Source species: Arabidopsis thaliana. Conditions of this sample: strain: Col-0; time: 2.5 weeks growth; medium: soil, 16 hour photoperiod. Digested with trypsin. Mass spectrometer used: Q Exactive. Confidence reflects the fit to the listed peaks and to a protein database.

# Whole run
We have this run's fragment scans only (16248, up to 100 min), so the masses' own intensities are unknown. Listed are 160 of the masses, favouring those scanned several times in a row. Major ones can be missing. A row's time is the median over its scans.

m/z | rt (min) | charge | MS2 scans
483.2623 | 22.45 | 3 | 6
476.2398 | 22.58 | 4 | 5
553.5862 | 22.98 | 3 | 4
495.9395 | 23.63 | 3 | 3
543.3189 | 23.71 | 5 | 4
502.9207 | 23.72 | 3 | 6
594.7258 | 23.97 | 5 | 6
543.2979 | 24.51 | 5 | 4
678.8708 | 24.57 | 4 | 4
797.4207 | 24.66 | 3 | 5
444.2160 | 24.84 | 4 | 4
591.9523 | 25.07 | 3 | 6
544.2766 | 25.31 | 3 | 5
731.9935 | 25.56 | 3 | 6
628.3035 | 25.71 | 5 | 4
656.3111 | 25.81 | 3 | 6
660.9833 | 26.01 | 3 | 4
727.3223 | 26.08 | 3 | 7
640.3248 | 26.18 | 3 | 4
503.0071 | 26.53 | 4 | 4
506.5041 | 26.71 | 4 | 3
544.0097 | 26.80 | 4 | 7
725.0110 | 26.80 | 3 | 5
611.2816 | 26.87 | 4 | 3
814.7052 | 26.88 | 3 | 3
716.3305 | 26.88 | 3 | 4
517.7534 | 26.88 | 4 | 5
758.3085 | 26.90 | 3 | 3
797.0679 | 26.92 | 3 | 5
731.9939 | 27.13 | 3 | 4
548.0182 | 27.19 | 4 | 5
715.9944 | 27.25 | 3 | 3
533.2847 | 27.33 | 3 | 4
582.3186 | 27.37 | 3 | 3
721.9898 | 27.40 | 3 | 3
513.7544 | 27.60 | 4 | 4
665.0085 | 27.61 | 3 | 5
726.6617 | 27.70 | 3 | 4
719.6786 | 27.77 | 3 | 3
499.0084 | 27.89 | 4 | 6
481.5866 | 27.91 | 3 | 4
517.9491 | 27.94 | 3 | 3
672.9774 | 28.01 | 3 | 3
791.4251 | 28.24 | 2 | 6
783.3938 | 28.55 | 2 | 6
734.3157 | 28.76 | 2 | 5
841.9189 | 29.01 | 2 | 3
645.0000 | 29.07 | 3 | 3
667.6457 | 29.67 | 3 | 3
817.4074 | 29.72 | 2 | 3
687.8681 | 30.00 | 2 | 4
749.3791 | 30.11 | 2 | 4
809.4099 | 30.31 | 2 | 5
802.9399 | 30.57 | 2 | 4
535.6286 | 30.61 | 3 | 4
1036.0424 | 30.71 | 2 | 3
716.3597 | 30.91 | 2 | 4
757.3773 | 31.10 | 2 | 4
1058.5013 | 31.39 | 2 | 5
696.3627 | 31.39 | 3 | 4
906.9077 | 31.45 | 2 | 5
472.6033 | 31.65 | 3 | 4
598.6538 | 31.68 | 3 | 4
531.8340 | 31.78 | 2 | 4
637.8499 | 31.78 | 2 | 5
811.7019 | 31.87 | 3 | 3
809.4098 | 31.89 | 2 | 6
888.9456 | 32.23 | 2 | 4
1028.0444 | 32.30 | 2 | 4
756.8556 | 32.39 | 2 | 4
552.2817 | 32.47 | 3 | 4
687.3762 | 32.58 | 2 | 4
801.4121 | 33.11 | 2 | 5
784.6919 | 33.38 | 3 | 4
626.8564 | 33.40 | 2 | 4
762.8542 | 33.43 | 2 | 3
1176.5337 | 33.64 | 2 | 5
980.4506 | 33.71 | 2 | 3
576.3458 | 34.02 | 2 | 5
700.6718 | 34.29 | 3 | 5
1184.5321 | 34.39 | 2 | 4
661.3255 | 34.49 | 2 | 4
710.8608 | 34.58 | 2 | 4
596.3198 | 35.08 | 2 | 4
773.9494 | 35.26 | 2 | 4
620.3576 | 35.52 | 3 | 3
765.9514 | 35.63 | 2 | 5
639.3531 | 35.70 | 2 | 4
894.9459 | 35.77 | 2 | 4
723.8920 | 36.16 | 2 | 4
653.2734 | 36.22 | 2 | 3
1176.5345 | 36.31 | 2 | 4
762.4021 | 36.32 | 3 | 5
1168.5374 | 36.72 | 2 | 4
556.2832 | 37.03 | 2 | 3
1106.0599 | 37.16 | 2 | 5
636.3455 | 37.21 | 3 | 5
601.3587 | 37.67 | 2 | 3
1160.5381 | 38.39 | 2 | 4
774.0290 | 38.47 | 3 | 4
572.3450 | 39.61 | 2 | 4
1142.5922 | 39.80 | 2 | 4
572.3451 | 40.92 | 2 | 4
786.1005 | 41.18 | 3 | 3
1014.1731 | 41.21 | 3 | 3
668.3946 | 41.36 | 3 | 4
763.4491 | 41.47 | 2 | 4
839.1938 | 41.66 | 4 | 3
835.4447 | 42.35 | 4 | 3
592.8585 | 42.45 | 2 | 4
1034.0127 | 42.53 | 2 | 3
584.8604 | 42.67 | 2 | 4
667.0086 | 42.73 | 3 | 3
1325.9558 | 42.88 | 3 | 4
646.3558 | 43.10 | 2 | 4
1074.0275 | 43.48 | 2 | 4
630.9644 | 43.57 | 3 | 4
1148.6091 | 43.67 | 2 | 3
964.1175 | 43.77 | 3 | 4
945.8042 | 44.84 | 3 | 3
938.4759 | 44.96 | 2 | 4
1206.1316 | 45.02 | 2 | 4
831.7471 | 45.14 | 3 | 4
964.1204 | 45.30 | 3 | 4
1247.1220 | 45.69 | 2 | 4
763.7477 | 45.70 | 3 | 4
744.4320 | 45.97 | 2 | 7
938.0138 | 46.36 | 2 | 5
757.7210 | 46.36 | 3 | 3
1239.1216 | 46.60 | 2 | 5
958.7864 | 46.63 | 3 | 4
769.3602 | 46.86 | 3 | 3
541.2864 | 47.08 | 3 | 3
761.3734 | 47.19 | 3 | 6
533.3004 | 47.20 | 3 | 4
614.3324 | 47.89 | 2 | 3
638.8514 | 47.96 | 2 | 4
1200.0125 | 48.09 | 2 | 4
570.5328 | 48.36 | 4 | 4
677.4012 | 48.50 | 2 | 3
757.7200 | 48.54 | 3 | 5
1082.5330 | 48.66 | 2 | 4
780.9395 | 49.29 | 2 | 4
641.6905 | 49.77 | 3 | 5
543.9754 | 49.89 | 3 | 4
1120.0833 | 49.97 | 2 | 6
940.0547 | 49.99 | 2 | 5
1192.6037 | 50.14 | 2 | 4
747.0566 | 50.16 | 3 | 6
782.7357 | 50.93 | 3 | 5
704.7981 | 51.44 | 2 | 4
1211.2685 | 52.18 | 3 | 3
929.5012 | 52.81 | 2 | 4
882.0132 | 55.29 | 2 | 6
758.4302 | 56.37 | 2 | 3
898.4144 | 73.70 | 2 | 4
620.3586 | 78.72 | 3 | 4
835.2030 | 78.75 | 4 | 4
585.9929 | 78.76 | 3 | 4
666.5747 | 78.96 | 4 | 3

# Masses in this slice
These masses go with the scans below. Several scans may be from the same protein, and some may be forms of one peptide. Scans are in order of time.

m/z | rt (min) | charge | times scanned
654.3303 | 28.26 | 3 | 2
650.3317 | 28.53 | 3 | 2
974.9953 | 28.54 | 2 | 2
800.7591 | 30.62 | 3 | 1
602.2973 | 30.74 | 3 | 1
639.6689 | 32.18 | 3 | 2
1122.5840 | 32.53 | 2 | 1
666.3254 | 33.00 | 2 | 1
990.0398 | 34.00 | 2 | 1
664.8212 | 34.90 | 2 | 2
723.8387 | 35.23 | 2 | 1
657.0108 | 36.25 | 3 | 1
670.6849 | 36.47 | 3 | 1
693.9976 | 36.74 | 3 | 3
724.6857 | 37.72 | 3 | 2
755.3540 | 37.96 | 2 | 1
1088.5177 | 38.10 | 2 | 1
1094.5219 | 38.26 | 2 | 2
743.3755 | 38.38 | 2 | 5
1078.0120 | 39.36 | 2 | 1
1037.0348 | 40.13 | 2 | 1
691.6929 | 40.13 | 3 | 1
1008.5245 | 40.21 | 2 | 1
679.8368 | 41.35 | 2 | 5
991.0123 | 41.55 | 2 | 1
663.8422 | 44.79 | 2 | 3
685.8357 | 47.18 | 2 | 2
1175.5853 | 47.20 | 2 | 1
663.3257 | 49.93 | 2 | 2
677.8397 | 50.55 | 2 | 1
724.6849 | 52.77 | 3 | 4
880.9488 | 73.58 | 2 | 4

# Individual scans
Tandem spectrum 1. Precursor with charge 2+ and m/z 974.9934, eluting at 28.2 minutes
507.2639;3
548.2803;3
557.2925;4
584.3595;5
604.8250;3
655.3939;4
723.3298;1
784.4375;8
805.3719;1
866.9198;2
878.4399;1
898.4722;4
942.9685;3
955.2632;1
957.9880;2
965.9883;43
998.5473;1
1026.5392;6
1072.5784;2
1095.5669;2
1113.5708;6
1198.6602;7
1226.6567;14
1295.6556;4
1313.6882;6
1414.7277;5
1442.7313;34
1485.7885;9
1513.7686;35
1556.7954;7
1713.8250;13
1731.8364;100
Assignments: 507.26: y4, 723.33: y6, 584.36: b6, 655.39: b7, 784.44: b8, 898.47: b9, 1026.54: b10, 1113.57: b11, 557.29: b11++, 1226.66: b12, 1313.69: b13, 1442.73: b14, 1513.77: b15, 1731.84: b16, 1095.57: b11-H2O, 548.28: b11-H2O++, 604.83: b12-H2O++, 1713.83: b16-H2O, 998.55: a10, 1198.66: a12, 1414.73: a14, 965.99: precursor-H2O++
What it could be:
1. RVSAGLAENQSLSEAW[Dioxidation]AK (confidence 0.90)

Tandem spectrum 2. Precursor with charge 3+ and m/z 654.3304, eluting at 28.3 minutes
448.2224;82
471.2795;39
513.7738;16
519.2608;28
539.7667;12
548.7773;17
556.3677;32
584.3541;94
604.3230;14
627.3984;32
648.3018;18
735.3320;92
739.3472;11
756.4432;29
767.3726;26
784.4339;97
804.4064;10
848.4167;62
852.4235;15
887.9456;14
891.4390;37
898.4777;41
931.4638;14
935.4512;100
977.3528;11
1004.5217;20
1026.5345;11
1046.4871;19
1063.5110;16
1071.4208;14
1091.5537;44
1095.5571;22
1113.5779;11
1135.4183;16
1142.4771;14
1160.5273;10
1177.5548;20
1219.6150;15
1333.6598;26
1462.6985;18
Assignments: 448.22: y3, 519.26: y4, 648.30: y5, 735.33: y6, 848.42: y7, 935.45: y8, 1063.51: y9, 1177.55: y10, 584.35: b6, 784.43: b8, 898.48: b9, 1026.53: b10, 513.77: b10++, 1113.58: b11, 1046.49: y9-NH3, 1160.53: y10-NH3, 1095.56: b11-H2O, 548.78: b11-NH3++, 756.44: a8
What it could be:
1. RVSAGLAENQSLSEAWS[Formyl]K (confidence 0.85)
2. another sequence or form (confidence 0.15)

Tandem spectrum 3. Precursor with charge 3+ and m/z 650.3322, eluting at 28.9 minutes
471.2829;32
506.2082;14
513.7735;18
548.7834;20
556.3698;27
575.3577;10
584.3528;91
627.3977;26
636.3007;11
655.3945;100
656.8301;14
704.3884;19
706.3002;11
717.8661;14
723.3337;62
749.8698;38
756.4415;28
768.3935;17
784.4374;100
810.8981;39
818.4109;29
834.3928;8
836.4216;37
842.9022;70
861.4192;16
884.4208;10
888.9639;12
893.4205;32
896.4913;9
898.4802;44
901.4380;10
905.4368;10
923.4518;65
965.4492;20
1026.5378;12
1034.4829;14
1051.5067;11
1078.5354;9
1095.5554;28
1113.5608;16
Assignments: 636.30: y5, 723.33: y6, 836.42: y7, 923.45: y8, 1051.51: y9, 584.35: b6, 655.39: b7, 784.44: b8, 898.48: b9, 1026.54: b10, 513.77: b10++, 1113.56: b11, 706.30: y6-NH3, 818.41: y7-H2O, 905.44: y8-H2O, 1034.48: y9-NH3, 1095.56: b11-H2O, 548.78: b11-NH3++, 893.42: b17-NH3++, 627.40: a7, 756.44: a8
What it could be:
1. RVSAGLAENQSLSEAW[Dioxidation]AK (confidence 0.35)
2. another sequence or form (confidence 0.65)

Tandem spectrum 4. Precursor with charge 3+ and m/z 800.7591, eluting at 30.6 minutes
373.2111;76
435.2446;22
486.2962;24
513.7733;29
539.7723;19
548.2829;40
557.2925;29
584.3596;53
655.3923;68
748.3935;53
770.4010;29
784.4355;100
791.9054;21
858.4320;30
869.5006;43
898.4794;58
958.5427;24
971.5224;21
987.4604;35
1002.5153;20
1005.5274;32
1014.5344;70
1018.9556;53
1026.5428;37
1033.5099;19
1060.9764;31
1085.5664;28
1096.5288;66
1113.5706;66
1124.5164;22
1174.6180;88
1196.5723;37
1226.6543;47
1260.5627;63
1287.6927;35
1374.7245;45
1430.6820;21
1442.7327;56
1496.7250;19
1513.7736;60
Against scan 2, this peptide measures about 439.29 Da heavier. Recurring here: that scan's b6, b8, b9, b10, b10++ and b11. Shifted by that mass: scan 2's y4 to 958.54 (y8 here), y6 to 1174.62 (y10 here), y7 to 1287.69 (y11 here), y8 to 1374.72 (y12 here).
Assignments: 373.21: y3, 486.30: y4, 958.54: y8, 1174.62: y10, 1287.69: y11, 1374.72: y12, 584.36: b6, 655.39: b7, 784.44: b8, 898.48: b9, 1026.54: b10, 513.77: b10++, 1113.57: b11, 557.29: b11++, 1226.65: b12, 1442.73: b14, 1513.77: b15, 1014.53: b19++, 869.50: y7-H2O, 548.28: b11-H2O++, 1005.53: b19-H2O++
What it could be:
1. RVSAGLAENQSLSEAWSKIPEK (confidence 0.99)

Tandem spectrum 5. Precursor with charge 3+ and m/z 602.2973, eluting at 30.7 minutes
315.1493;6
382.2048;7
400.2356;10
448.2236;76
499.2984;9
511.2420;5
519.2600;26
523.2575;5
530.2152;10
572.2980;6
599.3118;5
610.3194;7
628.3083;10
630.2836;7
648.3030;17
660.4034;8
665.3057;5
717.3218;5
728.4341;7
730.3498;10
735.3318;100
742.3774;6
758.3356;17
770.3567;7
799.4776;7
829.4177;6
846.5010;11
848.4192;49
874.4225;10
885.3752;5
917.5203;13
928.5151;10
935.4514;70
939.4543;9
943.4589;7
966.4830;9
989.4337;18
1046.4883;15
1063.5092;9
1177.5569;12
Relative to scan 2, this peptide measures about 156.10 Da lighter. The peaks in common include scan 2's y3, y4, y5, y6, y7, y8, y9 and y10. Shifted by that mass: scan 2's b9 to 742.38 (b8 here).
Assignments: 448.22: y3, 519.26: y4, 648.30: y5, 735.33: y6, 848.42: y7, 935.45: y8, 1063.51: y9, 1177.56: y10, 742.38: b8, 717.32: y6-H2O, 1046.49: y9-NH3, 523.26: y9-H2O++, 610.32: b7-H2O, 939.45: b10-H2O
What it could be:
1. VSAGLAENQSLSEAWS[Formyl]K (confidence 0.85)
2. another sequence or form (confidence 0.15)

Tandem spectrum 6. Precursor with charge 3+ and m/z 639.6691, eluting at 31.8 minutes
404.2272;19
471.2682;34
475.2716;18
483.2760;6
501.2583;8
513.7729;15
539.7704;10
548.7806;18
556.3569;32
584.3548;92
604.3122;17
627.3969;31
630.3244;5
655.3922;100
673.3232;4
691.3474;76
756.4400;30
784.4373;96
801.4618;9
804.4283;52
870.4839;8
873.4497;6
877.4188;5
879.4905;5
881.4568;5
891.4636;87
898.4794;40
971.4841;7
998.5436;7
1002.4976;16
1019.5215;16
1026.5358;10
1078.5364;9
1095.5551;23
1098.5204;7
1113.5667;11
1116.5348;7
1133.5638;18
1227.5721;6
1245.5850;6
Relative to scan 1, this peptide measures about 31.99 Da lighter. The peaks in common include that scan's b6, b7, b8, b9, b10 and b11. Moved by the same mass: that scan's y4 to 475.27, y6 to 691.35.
Assignments: 404.23: y3, 475.27: y4, 604.31: y5, 691.35: y6, 804.43: y7, 891.46: y8, 1019.52: y9, 1133.56: y10, 471.27: b5, 584.35: b6, 655.39: b7, 784.44: b8, 898.48: b9, 1026.54: b10, 513.77: b10++, 1113.57: b11, 873.45: y8-H2O, 1002.50: y9-NH3, 501.26: y9-H2O++, 1116.53: y10-NH3, 1245.59: y11-NH3, 881.46: b9-NH3, 1095.56: b11-H2O, 548.78: b11-NH3++, 556.36: a6, 627.40: a7, 756.44: a8, 870.48: a9, 998.54: a10
What it could be:
1. RVSAGLAENQSLSEAWAK (confidence 0.99)

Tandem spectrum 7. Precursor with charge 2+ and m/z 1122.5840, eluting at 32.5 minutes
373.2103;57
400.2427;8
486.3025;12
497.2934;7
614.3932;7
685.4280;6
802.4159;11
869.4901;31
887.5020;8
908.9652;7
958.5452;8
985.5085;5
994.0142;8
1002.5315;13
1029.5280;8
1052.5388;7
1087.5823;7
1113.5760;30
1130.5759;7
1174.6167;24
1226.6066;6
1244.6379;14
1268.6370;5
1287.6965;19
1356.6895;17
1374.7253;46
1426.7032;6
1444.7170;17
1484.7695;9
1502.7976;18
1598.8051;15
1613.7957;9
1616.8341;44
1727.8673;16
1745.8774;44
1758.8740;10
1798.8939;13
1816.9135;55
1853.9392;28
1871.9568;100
Against scan 4, this peptide measures about 156.10 Da lighter. Shared peaks include that scan's y3, y8, y10, y11 and y12.
Assignments: 373.21: y3, 614.39: y5, 887.50: y7, 958.55: y8, 1087.58: y9, 1174.62: y10, 1287.70: y11, 1374.73: y12, 1502.80: y13, 1616.83: y14, 1745.88: y15, 1816.91: y16, 908.97: y16++, 994.01: y18++, 1029.53: y19++, 1758.87: b17, 1871.96: b18, 869.49: y7-H2O, 1484.77: y13-H2O, 1727.87: y15-H2O, 1798.89: y16-H2O, 985.51: y18-NH3++, 1052.54: b11-H2O, 1853.94: b18-H2O, 1113.58: precursor-H2O++
What it could be:
1. VSAGLAENQSLSEAWSKIPEK (confidence 0.99)

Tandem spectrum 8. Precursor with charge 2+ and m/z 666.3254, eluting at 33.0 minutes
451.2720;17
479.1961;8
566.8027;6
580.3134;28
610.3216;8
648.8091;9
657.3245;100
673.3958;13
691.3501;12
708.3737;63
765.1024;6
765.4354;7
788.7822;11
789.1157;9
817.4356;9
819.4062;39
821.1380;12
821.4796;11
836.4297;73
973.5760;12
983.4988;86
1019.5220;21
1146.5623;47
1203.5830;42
Assignments: 451.27: y3, 580.31: y4, 708.37: y5, 836.43: y6, 983.50: y7, 1146.56: y8, 1203.58: y9, 691.35: y5-NH3, 819.41: y6-NH3, 479.20: b4-NH3, 657.32: precursor-H2O++
What it could be:
1. QGYFQQEIYR (confidence 0.99)

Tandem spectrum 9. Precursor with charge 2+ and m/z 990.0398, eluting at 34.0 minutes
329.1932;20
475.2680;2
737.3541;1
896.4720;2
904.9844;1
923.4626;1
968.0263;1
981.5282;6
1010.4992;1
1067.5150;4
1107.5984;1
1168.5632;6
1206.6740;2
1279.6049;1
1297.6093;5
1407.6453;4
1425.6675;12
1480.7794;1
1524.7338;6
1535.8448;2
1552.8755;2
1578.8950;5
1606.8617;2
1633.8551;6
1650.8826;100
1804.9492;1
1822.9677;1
Assignments: 329.19: y3, 1107.60: y10, 1206.67: y11, 904.98: y15++, 1535.84: b13, 1650.88: b14, 1804.95: b16, 896.47: y15-NH3++, 1633.86: b14-NH3, 981.53: precursor-NH3++
What it could be:
1. GLPWYRVHTVVLNDPGR (confidence 0.90)
Further peaks fit a co-eluting peptide: TINQVQETGSSVFDATQR [z=2] - 923.46: y8, 1010.50: y9, 1067.52: y10, 1168.56: y11, 1297.61: y12, 1425.67: y13, 1524.73: y14

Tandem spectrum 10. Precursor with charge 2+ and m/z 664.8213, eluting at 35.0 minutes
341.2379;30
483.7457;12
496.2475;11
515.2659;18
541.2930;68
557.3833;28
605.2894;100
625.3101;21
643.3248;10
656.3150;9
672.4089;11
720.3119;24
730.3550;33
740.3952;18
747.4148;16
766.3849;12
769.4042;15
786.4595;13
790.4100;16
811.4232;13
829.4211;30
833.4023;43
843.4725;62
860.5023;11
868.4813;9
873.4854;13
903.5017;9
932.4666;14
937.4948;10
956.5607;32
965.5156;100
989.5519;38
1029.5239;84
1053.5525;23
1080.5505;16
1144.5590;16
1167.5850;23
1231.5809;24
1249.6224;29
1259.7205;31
Assignments: 605.29: y4, 720.31: y5, 833.40: y6, 932.47: y7, 1029.52: y8, 515.27: y8++, 1144.56: y9, 1231.58: y10, 496.25: b5, 541.29: y4-CH4SO, 769.40: y6-CH4SO, 1080.55: y9-CH4SO, 1167.59: y10-CH4SO, 656.32: precursor-NH3++
What it could be:
1. PSDPVLDPM[Oxidation]WR (confidence 0.70)
2. PSDPVLDPMW[Oxidation]R (confidence 0.20)
3. PSDPVLDP[Oxidation]MWR (confidence 0.05)
The doubt is over which residue is modified.

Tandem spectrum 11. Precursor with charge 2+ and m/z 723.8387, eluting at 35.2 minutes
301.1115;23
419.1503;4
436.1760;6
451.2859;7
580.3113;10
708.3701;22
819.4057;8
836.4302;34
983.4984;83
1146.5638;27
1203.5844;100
Relative to scan 8, this peptide measures about 115.03 Da heavier. The peaks in common include that scan's y4, y5, y6, y7, y8 and y9.
Assignments: 580.31: y4, 708.37: y5, 836.43: y6, 983.50: y7, 1146.56: y8, 1203.58: y9, 819.41: y6-NH3
What it could be:
1. DQGYFQQEIYR (confidence 0.99)

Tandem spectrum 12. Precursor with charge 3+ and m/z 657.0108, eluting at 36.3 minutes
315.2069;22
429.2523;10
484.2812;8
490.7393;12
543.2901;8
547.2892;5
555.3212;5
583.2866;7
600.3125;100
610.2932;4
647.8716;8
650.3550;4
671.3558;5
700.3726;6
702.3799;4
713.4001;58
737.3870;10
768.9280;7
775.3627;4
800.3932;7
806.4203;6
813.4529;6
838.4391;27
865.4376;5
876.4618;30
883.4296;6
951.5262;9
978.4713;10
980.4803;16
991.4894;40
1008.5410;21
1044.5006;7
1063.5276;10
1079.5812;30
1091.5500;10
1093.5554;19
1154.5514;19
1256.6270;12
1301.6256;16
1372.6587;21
Assignments: 315.21: y3, 429.25: y4, 543.29: y5, 600.31: y6, 713.40: y7, 876.46: y8, 991.49: y9, 1154.55: y10, 1301.63: y11, 1372.66: y12, 484.28: b4, 1093.56: b9, 547.29: b9++, 1256.63: b10, 583.29: y6-NH3
What it could be:
1. IP[Oxidation]EKLAFYDYIGNNPAK (confidence 0.65)
2. another sequence or form (confidence 0.35)

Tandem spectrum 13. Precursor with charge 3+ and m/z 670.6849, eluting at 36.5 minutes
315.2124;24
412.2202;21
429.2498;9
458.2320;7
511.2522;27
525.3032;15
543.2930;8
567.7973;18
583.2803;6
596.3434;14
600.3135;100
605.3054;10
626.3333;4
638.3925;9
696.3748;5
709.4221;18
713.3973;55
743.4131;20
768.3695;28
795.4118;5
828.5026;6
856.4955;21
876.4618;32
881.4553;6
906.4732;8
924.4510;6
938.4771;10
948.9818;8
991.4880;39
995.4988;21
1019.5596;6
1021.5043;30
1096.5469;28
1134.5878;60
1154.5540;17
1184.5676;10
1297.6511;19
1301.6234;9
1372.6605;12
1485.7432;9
Assignments: 429.25: y4, 543.29: y5, 600.31: y6, 713.40: y7, 876.46: y8, 991.49: y9, 1154.55: y10, 1301.62: y11, 1372.66: y12, 1485.74: y13, 948.98: y16++, 525.30: b4, 638.39: b5, 709.42: b6, 856.50: b7, 1019.56: b8, 1134.59: b9, 567.80: b9++, 1297.65: b10, 412.22: y4-NH3, 583.28: y6-NH3, 696.37: y7-NH3, 828.50: a7, 596.34: int. PEK[Carbamidomethyl]LA, 743.41: int. PEK[Carbamidomethyl]LAF
What it could be:
1. IPEK[Carbamidomethyl]LAFYDYIGNNPAK (confidence 0.65)
2. IPE[Carbamidomethyl]KLAFYDYIGNNPAK (confidence 0.10)
3. another sequence or form (confidence 0.25)
The doubt is over which residue is modified.

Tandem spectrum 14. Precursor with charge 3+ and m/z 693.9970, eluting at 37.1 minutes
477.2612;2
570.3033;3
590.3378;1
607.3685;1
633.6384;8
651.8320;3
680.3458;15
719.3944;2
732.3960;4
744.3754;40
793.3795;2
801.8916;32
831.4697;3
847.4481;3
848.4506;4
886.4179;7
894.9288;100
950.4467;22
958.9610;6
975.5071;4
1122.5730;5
Assignments: 607.37: y4, 570.30: y8++, 651.83: y9++, 680.35: y10++, 744.38: y11++, 801.89: y12++, 894.93: y13++, 958.96: y14++, 477.26: y3-NH3, 590.34: y4-NH3, 847.45: y6-NH3, 975.51: y7-NH3, 1122.57: y8-NH3, 793.38: y12-NH3++, 886.42: y13-NH3++, 950.45: y14-NH3++
What it could be:
1. YQWDQGYFQQEIYRR (confidence 0.99)

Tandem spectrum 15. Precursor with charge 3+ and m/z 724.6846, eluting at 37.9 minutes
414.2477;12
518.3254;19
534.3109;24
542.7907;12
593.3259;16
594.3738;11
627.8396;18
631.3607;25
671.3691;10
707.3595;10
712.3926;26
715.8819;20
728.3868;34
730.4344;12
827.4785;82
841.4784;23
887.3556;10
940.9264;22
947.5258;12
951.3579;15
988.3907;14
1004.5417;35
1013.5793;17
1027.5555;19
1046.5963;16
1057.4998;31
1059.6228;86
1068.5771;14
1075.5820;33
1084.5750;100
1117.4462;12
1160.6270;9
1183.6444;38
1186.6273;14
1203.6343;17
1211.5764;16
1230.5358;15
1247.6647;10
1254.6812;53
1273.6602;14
Assignments: 534.31: y4, 671.37: y5, 728.39: y6, 841.48: y7, 1027.56: y8, 1084.58: y9, 542.79: y9++, 1183.64: y10, 1254.68: y11, 627.84: y11++
What it could be:
1. AGSMDNGDGIAVGWLGHP[Oxidation]VFR (confidence 0.35)
2. another sequence or form (confidence 0.65)

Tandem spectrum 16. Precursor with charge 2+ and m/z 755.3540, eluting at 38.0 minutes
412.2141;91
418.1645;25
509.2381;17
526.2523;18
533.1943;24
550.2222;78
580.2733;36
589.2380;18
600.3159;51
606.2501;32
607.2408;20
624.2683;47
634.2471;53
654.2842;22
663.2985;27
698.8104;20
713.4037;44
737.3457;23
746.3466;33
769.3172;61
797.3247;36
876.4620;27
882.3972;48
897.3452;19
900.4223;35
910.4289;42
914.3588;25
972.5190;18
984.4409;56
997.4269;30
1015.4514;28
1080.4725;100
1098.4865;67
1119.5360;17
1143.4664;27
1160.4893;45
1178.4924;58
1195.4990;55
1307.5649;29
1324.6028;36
Assignments: 600.32: y6, 713.40: y7, 876.46: y8, 1015.45: y9, 1178.49: y10, 663.30: y11++, 698.81: y12++, 634.25: b5, 797.32: b6, 1195.50: b10, 412.21: y4-NH3, 526.25: y5-NH3, 997.43: y9-H2O, 1160.49: y10-H2O, 1307.56: y11-H2O, 654.28: y11-H2O++, 606.25: a5, 769.32: a6, 746.35: precursor-H2O++
What it could be:
1. LAFYDYIGNNPAK, carrying an aluminium ion in place of three protons (+23.958 Da) at an undetermined site (confidence 0.90)

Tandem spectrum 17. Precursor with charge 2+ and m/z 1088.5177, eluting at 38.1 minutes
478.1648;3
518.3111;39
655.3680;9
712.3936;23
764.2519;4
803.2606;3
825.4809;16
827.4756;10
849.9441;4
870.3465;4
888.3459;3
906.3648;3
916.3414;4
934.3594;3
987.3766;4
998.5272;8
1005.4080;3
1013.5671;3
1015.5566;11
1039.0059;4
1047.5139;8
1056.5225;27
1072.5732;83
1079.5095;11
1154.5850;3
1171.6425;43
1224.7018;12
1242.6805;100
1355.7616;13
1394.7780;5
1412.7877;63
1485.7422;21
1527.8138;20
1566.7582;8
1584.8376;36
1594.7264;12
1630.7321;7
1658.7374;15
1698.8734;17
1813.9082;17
Assignments: 518.31: y4, 655.37: y5, 712.39: y6, 825.48: y7, 1015.56: y8, 1072.57: y9, 1171.64: y10, 1242.68: y11, 1355.76: y12, 1412.79: y13, 1527.81: y14, 1584.84: y15, 1698.87: y16, 849.94: y16++, 1813.91: y17, 478.16: b5, 764.25: b8, 934.36: b10, 1005.41: b11, 1658.74: b17, 998.53: y8-NH3, 803.26: b9-H2O, 916.34: b10-H2O, 987.38: b11-H2O, 1594.73: b17-CH4SO, 906.36: a10, 1630.73: a17, 1056.52: precursor-CH4SO++, 1079.51: precursor-H2O++
What it could be:
1. AGSM[Oxidation]DNGDGIAVGW[Trp->Kynurenin]LGHPVFR (confidence 0.90)

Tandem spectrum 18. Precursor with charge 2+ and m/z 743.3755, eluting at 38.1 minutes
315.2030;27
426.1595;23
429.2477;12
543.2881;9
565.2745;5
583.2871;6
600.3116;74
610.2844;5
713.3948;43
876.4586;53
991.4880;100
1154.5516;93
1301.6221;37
Against scan 16, the neutral mass is about 23.96 Da lighter. Shared peaks include that scan's y6, y7 and y8. Moved by the same mass: that scan's b5 to 610.28, y9 to 991.49, y10 to 1154.55.
Assignments: 315.20: y3, 429.25: y4, 543.29: y5, 600.31: y6, 713.39: y7, 876.46: y8, 991.49: y9, 1154.55: y10, 1301.62: y11, 610.28: b5, 583.29: y6-NH3
What it could be:
1. LAFYDYIGNNPAK (confidence 0.99)

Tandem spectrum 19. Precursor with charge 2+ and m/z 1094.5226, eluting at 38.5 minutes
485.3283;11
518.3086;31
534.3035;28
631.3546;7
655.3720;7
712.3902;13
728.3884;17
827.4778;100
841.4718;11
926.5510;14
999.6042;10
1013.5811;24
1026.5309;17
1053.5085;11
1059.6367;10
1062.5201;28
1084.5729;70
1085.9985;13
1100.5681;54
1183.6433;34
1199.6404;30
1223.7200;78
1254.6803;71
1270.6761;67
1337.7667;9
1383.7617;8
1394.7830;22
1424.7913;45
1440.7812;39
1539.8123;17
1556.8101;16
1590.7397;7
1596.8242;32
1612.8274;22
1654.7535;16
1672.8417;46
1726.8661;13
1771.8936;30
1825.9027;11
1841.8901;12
Assignments: 534.30: y4, 728.39: y6, 841.47: y7, 1100.57: y9, 1199.64: y10, 1270.68: y11, 1383.76: y12, 1440.78: y13, 1612.83: y15, 1726.87: y16, 1841.89: y17, 1654.75: b17, 1026.53: y8-NH3, 1086.00: precursor-NH3++
What it could be:
1. AGSMDNGDGIAVGW[Oxidation]LGHP[Oxidation]VFR (confidence 0.35)
2. AGSMDNGDGIAVGW[Oxidation]LGH[Oxidation]PVFR (confidence 0.20)
3. AGSM[Oxidation]DNGDGIAVGWLGHP[Oxidation]VFR (confidence 0.05)
4. AGSM[Oxidation]DNGDGIAVGW[Oxidation]LGHPVFR (confidence 0.05)
5. another sequence or form (confidence 0.35)
The doubt is over which residue is modified.

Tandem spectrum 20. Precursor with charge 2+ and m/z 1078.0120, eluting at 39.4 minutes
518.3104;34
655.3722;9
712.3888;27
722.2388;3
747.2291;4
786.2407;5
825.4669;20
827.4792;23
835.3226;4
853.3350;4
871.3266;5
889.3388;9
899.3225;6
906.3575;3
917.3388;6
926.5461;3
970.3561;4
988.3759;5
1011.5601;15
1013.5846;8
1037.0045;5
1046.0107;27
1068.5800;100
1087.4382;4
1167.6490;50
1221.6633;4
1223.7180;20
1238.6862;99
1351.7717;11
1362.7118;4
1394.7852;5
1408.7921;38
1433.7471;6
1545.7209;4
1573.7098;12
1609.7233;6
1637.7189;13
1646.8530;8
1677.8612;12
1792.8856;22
Relative to scan 17, this peptide measures about 21.01 Da lighter. The peaks in common include scan 17's y4, y5 and y6. Shifted by that mass: that scan's b17 to 1637.72, y16 to 1677.86, y17 to 1792.89.
Assignments: 518.31: y4, 655.37: y5, 712.39: y6, 1011.56: y8, 1068.58: y9, 1167.65: y10, 1238.69: y11, 1351.77: y12, 1408.79: y13, 1677.86: y16, 1792.89: y17, 747.23: b8, 917.34: b10, 988.38: b11, 1087.44: b12, 1637.72: b17, 1221.66: y11-NH3, 786.24: b9-H2O, 853.34: b10-CH4SO, 899.32: b10-H2O, 970.36: b11-H2O, 1573.71: b17-CH4SO, 889.34: a10, 1609.72: a17, 1046.01: precursor-CH4SO++
What it could be:
1. AGSM[Oxidation]DN[Ammonia-loss]GDGIAVGWLGHPVFR (confidence 0.70)
2. another sequence or form (confidence 0.30)

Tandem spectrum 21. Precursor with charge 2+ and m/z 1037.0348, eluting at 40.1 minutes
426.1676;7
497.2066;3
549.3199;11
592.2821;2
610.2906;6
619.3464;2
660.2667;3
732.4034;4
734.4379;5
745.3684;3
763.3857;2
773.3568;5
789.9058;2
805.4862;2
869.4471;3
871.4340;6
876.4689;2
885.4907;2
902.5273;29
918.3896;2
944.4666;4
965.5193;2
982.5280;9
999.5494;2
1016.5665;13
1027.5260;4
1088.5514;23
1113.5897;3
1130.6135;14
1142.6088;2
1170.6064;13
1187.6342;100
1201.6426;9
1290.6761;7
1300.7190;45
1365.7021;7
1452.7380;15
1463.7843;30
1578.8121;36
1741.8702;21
Against scan 18, this peptide measures about 587.32 Da heavier. The peaks in common include scan 18's b5. Shifted by that mass: that scan's y3 to 902.53 (y8 here), y4 to 1016.57 (y9 here), y5 to 1130.61 (y10 here), y6 to 1187.63 (y11 here), y7 to 1300.72 (y12 here).
Assignments: 549.32: y5, 734.44: y6, 902.53: y8, 1016.57: y9, 1130.61: y10, 1187.63: y11, 1300.72: y12, 1463.78: y13, 732.40: y13++, 1578.81: y14, 789.91: y14++, 1741.87: y15, 871.43: y15++, 610.29: b5, 773.36: b6, 885.49: y8-NH3, 999.55: y9-NH3, 1113.59: y10-NH3, 1170.61: y11-NH3, 592.28: b5-H2O, 426.17: int. FYD, 497.21: int. AFYD
What it could be:
1. LAFYDYIGNNPAK[Carbamidomethyl]GGLFR (confidence 0.70)
2. another sequence or form (confidence 0.30)

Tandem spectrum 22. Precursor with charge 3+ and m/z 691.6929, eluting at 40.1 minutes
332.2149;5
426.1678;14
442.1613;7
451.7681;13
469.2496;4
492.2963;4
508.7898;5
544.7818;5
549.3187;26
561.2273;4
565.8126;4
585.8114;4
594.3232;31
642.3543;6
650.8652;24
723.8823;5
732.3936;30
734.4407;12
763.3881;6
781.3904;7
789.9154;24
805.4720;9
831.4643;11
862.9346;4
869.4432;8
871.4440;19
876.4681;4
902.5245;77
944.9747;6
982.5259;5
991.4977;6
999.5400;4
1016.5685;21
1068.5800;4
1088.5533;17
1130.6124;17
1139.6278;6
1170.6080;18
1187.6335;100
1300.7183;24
Relative to scan 18, this peptide measures about 587.32 Da heavier. Shifted by that mass: scan 18's y3 to 902.52 (y8 here), y4 to 1016.57 (y9 here), y5 to 1130.61 (y10 here), y6 to 1187.63 (y11 here), y7 to 1300.72 (y12 here).
Assignments: 492.30: y4, 549.32: y5, 734.44: y6, 805.47: y7, 902.52: y8, 451.77: y8++, 1016.57: y9, 508.79: y9++, 1130.61: y10, 565.81: y10++, 1187.63: y11, 594.32: y11++, 1300.72: y12, 650.87: y12++, 732.39: y13++, 789.92: y14++, 871.44: y15++, 944.97: y16++, 999.54: y9-NH3, 1170.61: y11-NH3, 585.81: y11-NH3++, 642.35: y12-NH3++, 723.88: y13-NH3++, 781.39: y14-NH3++, 862.93: y15-NH3++, 426.17: int. FYD, 442.16: int. YDY
What it could be:
1. LAFYDYIGNNPAK[Carbamidomethyl]GGLFR (confidence 0.75)
2. another sequence or form (confidence 0.25)

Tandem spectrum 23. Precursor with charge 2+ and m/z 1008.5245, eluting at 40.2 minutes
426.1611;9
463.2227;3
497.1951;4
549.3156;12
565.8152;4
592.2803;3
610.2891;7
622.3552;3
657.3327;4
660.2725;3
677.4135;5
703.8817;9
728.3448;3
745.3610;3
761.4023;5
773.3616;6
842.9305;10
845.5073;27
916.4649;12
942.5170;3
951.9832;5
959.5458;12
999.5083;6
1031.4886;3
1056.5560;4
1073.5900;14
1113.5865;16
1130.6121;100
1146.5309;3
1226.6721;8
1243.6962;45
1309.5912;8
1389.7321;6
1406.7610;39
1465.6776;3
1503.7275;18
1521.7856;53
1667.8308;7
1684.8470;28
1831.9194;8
Relative to scan 18, this peptide measures about 530.30 Da heavier. Recurring here: that scan's b5. Moved by the same mass: scan 18's y3 to 845.51 (y8 here), y4 to 959.55 (y9 here), y5 to 1073.59 (y10 here), y6 to 1130.61 (y11 here), y7 to 1243.70 (y12 here).
Assignments: 549.32: y5, 677.41: y6, 845.51: y8, 959.55: y9, 1073.59: y10, 1130.61: y11, 565.82: y11++, 1243.70: y12, 622.36: y12++, 1406.76: y13, 703.88: y13++, 1521.79: y14, 761.40: y14++, 1684.85: y15, 842.93: y15++, 1831.92: y16, 916.46: y16++, 951.98: y17++, 610.29: b5, 773.36: b6, 942.52: y9-NH3, 1056.56: y10-NH3, 1113.59: y11-NH3, 1226.67: y12-NH3, 1389.73: y13-NH3, 1667.83: y15-NH3, 592.28: b5-H2O, 745.36: a6
What it could be:
1. LAFYDYIGNNPAKGGLFR (confidence 0.99)

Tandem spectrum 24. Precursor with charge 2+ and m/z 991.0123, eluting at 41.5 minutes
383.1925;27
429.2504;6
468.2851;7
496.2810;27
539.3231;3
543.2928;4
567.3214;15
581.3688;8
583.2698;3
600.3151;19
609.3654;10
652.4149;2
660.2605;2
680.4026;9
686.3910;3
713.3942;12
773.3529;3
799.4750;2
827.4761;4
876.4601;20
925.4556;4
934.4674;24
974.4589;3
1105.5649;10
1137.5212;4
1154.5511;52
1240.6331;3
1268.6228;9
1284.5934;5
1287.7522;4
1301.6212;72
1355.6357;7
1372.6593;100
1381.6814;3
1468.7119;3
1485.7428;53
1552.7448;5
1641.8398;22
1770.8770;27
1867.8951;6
Relative to scan 18, this peptide measures about 495.27 Da heavier. Recurring here: scan 18's y4, y5, y6, y7, y8, y10 and y11. Shifted by that mass: that scan's b5 to 1105.56 (b9 here).
Assignments: 429.25: y4, 543.29: y5, 600.32: y6, 713.39: y7, 876.46: y8, 1154.55: y10, 1301.62: y11, 1372.66: y12, 1485.74: y13, 1641.84: y14, 1770.88: y15, 1867.90: y16, 934.47: y16++, 496.28: b4, 609.37: b5, 680.40: b6, 827.48: b7, 1105.56: b9, 1268.62: b10, 1381.68: b11, 1552.74: b13, 974.46: y9-NH3, 1137.52: y10-NH3, 1284.59: y11-NH3, 1355.64: y12-NH3, 1468.71: y13-NH3, 925.46: y16-H2O++, 468.29: a4, 581.37: a5, 799.48: a7, 1240.63: a10, 383.19: int. PEK[Formyl]
What it could be:
1. IPEK[Formyl]LAFYDYIGNNPAK (confidence 0.90)

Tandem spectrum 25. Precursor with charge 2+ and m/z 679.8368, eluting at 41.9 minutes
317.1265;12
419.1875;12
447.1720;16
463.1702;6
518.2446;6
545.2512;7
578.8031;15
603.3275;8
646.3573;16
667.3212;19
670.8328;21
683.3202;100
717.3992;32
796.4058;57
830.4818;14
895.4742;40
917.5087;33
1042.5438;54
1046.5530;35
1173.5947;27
Assignments: 683.32: y5, 796.41: y6, 895.47: y7, 1042.54: y8, 1173.59: y9, 317.13: b3, 447.17: b4-NH3, 545.25: b5-H2O, 670.83: precursor-H2O++
What it could be:
1. QGMFVIP[Oxidation]FM[Oxidation]TR (confidence 0.70)
2. another sequence or form (confidence 0.30)

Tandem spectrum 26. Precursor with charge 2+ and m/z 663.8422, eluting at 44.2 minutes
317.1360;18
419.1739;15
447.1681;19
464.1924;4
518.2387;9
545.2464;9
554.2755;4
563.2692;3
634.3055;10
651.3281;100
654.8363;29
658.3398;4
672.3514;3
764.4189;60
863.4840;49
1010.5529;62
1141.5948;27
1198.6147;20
Assignments: 554.28: y4, 651.33: y5, 764.42: y6, 863.48: y7, 1010.55: y8, 1141.59: y9, 1198.61: y10, 464.19: b4, 563.27: b5, 634.31: y5-NH3, 447.17: b4-NH3, 545.25: b5-H2O, 658.34: b6-H2O, 654.84: precursor-H2O++
What it could be:
1. QGMFVIPFMTR (confidence 0.99)

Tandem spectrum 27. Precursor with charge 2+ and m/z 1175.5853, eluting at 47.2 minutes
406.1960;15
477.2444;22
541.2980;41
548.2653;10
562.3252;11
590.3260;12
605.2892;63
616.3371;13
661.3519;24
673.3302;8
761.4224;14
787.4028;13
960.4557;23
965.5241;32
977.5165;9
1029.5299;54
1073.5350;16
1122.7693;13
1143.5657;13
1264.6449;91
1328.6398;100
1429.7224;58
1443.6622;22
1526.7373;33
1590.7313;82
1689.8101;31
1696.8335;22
Assignments: 605.29: y4, 1029.53: y8, 1328.64: y11, 1443.66: y12, 1590.73: y13, 1689.81: y14, 477.24: b4, 590.33: b5, 661.35: b6, 965.52: y8-CH4SO, 1264.64: y11-CH4SO, 1526.74: y13-CH4SO, 1696.83: y15-CH4SO, 562.33: a5
What it could be:
1. ALYELAVFDPSDPVLDPM[Oxidation]WR (confidence 0.55)
2. ALYELAVFDPSDPVLDPMW[Oxidation]R (confidence 0.25)
3. ALYELAVFDPSDPVLDP[Oxidation]MWR (confidence 0.05)
The doubt is over which residue is modified.

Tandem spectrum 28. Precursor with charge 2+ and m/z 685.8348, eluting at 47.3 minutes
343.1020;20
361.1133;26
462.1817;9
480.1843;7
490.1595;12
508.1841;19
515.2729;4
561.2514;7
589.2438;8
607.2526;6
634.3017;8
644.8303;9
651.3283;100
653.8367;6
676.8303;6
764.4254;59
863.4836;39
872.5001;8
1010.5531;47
Assignments: 651.33: y5, 764.43: y6, 863.48: y7, 1010.55: y8, 361.11: b3, 508.18: b4, 607.25: b5, 634.30: y5-NH3, 343.10: b3-H2O, 589.24: b5-H2O, 653.84: precursor-CH4SO++, 676.83: precursor-H2O++
What it could be:
1. [Formyl]-QGM[Oxidation]FVIPFMTR (confidence 0.40)
2. another sequence or form (confidence 0.60)

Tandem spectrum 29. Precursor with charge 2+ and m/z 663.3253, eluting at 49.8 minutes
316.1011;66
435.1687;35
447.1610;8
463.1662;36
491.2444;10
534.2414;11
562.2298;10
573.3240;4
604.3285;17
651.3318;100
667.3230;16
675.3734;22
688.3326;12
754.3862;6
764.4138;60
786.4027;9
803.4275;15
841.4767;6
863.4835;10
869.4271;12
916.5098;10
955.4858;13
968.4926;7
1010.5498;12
Relative to scan 26, the neutral mass is about 1.03 Da lighter. Recurring here: that scan's y5, y6, y7 and y8. Shifted by that mass: scan 26's b4 to 463.17, b5 to 562.23.
Assignments: 651.33: y5, 764.41: y6, 863.48: y7, 1010.55: y8, 316.10: b3, 463.17: b4, 562.23: b5, 435.17: a4, 534.24: a5
What it could be:
1. [Gln->pyro-Glu]-QGM[Oxidation]FVIPFMTR (confidence 0.90)
Further peaks fit a co-eluting peptide: IGPEYAGPLGILQALADGTK [z=3] - 491.24: y5, 604.33: y6, 675.37: y7, 688.33: b7, 803.43: y8, 916.51: y9, 955.49: b10

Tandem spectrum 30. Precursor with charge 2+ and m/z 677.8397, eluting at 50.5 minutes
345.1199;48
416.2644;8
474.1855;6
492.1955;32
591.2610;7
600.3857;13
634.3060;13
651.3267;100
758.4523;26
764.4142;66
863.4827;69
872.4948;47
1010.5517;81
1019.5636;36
Assignments: 651.33: y5, 764.41: y6, 863.48: y7, 1010.55: y8, 345.12: b3, 492.20: b4, 591.26: b5, 634.31: y5-NH3, 474.19: b4-H2O
What it could be:
1. [Formyl]-QGMFVIPFMTR (confidence 0.40)
2. another sequence or form (confidence 0.60)

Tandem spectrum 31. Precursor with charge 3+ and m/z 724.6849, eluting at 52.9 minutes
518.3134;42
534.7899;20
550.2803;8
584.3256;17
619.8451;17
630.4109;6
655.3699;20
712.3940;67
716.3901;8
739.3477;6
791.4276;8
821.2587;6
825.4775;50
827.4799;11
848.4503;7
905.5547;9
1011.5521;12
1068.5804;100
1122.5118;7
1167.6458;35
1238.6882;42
Relative to scan 17, the neutral mass is about 3.99 Da lighter. Recurring here: scan 17's y4, y5, y6 and y7. Shifted by that mass: that scan's y8 to 1011.55, y9 to 1068.58, y10 to 1167.65, y11 to 1238.69.
Assignments: 518.31: y4, 655.37: y5, 712.39: y6, 825.48: y7, 1011.55: y8, 1068.58: y9, 534.79: y9++, 1167.65: y10, 584.33: y10++, 1238.69: y11, 619.85: y11++, 821.26: b9
What it could be:
1. AGSM[Oxidation]DNGDGIAVGWLGHPVFR (confidence 0.90)

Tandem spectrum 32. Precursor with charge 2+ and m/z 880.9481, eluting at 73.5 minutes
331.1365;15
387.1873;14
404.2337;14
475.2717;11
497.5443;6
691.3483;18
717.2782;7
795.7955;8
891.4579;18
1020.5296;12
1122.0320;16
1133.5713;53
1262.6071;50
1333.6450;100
Against scan 6, this peptide measures about 156.10 Da lighter. Recurring here: scan 6's y3, y4, y6 and y10.
Assignments: 404.23: y3, 475.27: y4, 691.35: y6, 1133.57: y10, 1262.61: y11, 1333.65: y12
What it could be:
1. VSAGLAENQSLSEAWAK (confidence 0.90)

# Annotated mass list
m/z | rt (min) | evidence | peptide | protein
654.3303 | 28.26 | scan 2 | RVSAGLAENQSLSEAWS[Formyl]K | a variant or close relative of psbB
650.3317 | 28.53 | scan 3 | RVSAGLAENQSLSEAW[Dioxidation]AK (only a guess) | psbB, if the peptide is right
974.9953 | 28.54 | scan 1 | RVSAGLAENQSLSEAW[Dioxidation]AK | psbB
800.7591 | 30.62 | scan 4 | RVSAGLAENQSLSEAWSKIPEK | a variant or close relative of psbB
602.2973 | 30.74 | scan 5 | VSAGLAENQSLSEAWS[Formyl]K | a variant or close relative of psbB
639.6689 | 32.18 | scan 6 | RVSAGLAENQSLSEAWAK | psbB
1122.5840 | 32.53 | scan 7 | VSAGLAENQSLSEAWSKIPEK | a variant or close relative of psbB
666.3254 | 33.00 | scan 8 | QGYFQQEIYR | psbB
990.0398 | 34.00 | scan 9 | GLPWYRVHTVVLNDPGR | psbB
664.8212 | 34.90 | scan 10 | PSDPVLDPM[Oxidation]WR (site uncertain) | psbB
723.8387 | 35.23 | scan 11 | DQGYFQQEIYR | psbB
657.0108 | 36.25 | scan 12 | IP[Oxidation]EKLAFYDYIGNNPAK (uncertain) | psbB, if the peptide is right
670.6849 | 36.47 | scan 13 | IPEK[Carbamidomethyl]LAFYDYIGNNPAK (uncertain) | psbB, if the peptide is right
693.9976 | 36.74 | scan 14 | YQWDQGYFQQEIYRR | psbB
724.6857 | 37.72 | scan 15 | AGSMDNGDGIAVGWLGHP[Oxidation]VFR (only a guess) | psbB, if the peptide is right
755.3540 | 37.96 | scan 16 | LAFYDYIGNNPAK plus an aluminium ion in place of three protons (+23.958 Da), site not determined | psbB
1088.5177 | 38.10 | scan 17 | AGSM[Oxidation]DNGDGIAVGW[Trp->Kynurenin]LGHPVFR | psbB
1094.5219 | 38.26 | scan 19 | AGSMDNGDGIAVGW[Oxidation]LGHP[Oxidation]VFR (only a guess) | psbB, if the peptide is right
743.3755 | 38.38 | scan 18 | LAFYDYIGNNPAK | psbB
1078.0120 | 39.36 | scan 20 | AGSM[Oxidation]DN[Ammonia-loss]GDGIAVGWLGHPVFR (uncertain) | psbB, if the peptide is right
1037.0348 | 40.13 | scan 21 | LAFYDYIGNNPAK[Carbamidomethyl]GGLFR (uncertain) | psbB, if the peptide is right
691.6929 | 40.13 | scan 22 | LAFYDYIGNNPAK[Carbamidomethyl]GGLFR (uncertain) | psbB, if the peptide is right
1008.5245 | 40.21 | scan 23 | LAFYDYIGNNPAKGGLFR | psbB
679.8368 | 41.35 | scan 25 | QGMFVIP[Oxidation]FM[Oxidation]TR (uncertain) | psbB, if the peptide is right
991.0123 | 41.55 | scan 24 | IPEK[Formyl]LAFYDYIGNNPAK | psbB
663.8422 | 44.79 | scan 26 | QGMFVIPFMTR | psbB
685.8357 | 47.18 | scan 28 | [Formyl]-QGM[Oxidation]FVIPFMTR (only a guess) | psbB, if the peptide is right
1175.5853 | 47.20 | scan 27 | ALYELAVFDPSDPVLDPM[Oxidation]WR (site uncertain) | psbB
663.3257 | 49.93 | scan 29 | [Gln->pyro-Glu]-QGM[Oxidation]FVIPFMTR | psbB
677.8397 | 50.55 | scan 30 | [Formyl]-QGMFVIPFMTR (only a guess) | psbB, if the peptide is right
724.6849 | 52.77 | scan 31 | AGSM[Oxidation]DNGDGIAVGWLGHPVFR | psbB
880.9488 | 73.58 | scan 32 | VSAGLAENQSLSEAWAK | psbB

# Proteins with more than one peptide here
- Scans 1, 2, 4, 5, 6, 7, 8, 9, 10, 11, 14, 16, 17, 18, 23, 24, 26, 27, 29, 31 and 32: 17 peptides of Photosystem II CP47 reaction center protein (psbB, P56777) or of its close relatives. Scans 3, 12, 13, 15, 19, 20, 21, 22, 25, 28 and 30 may belong here too.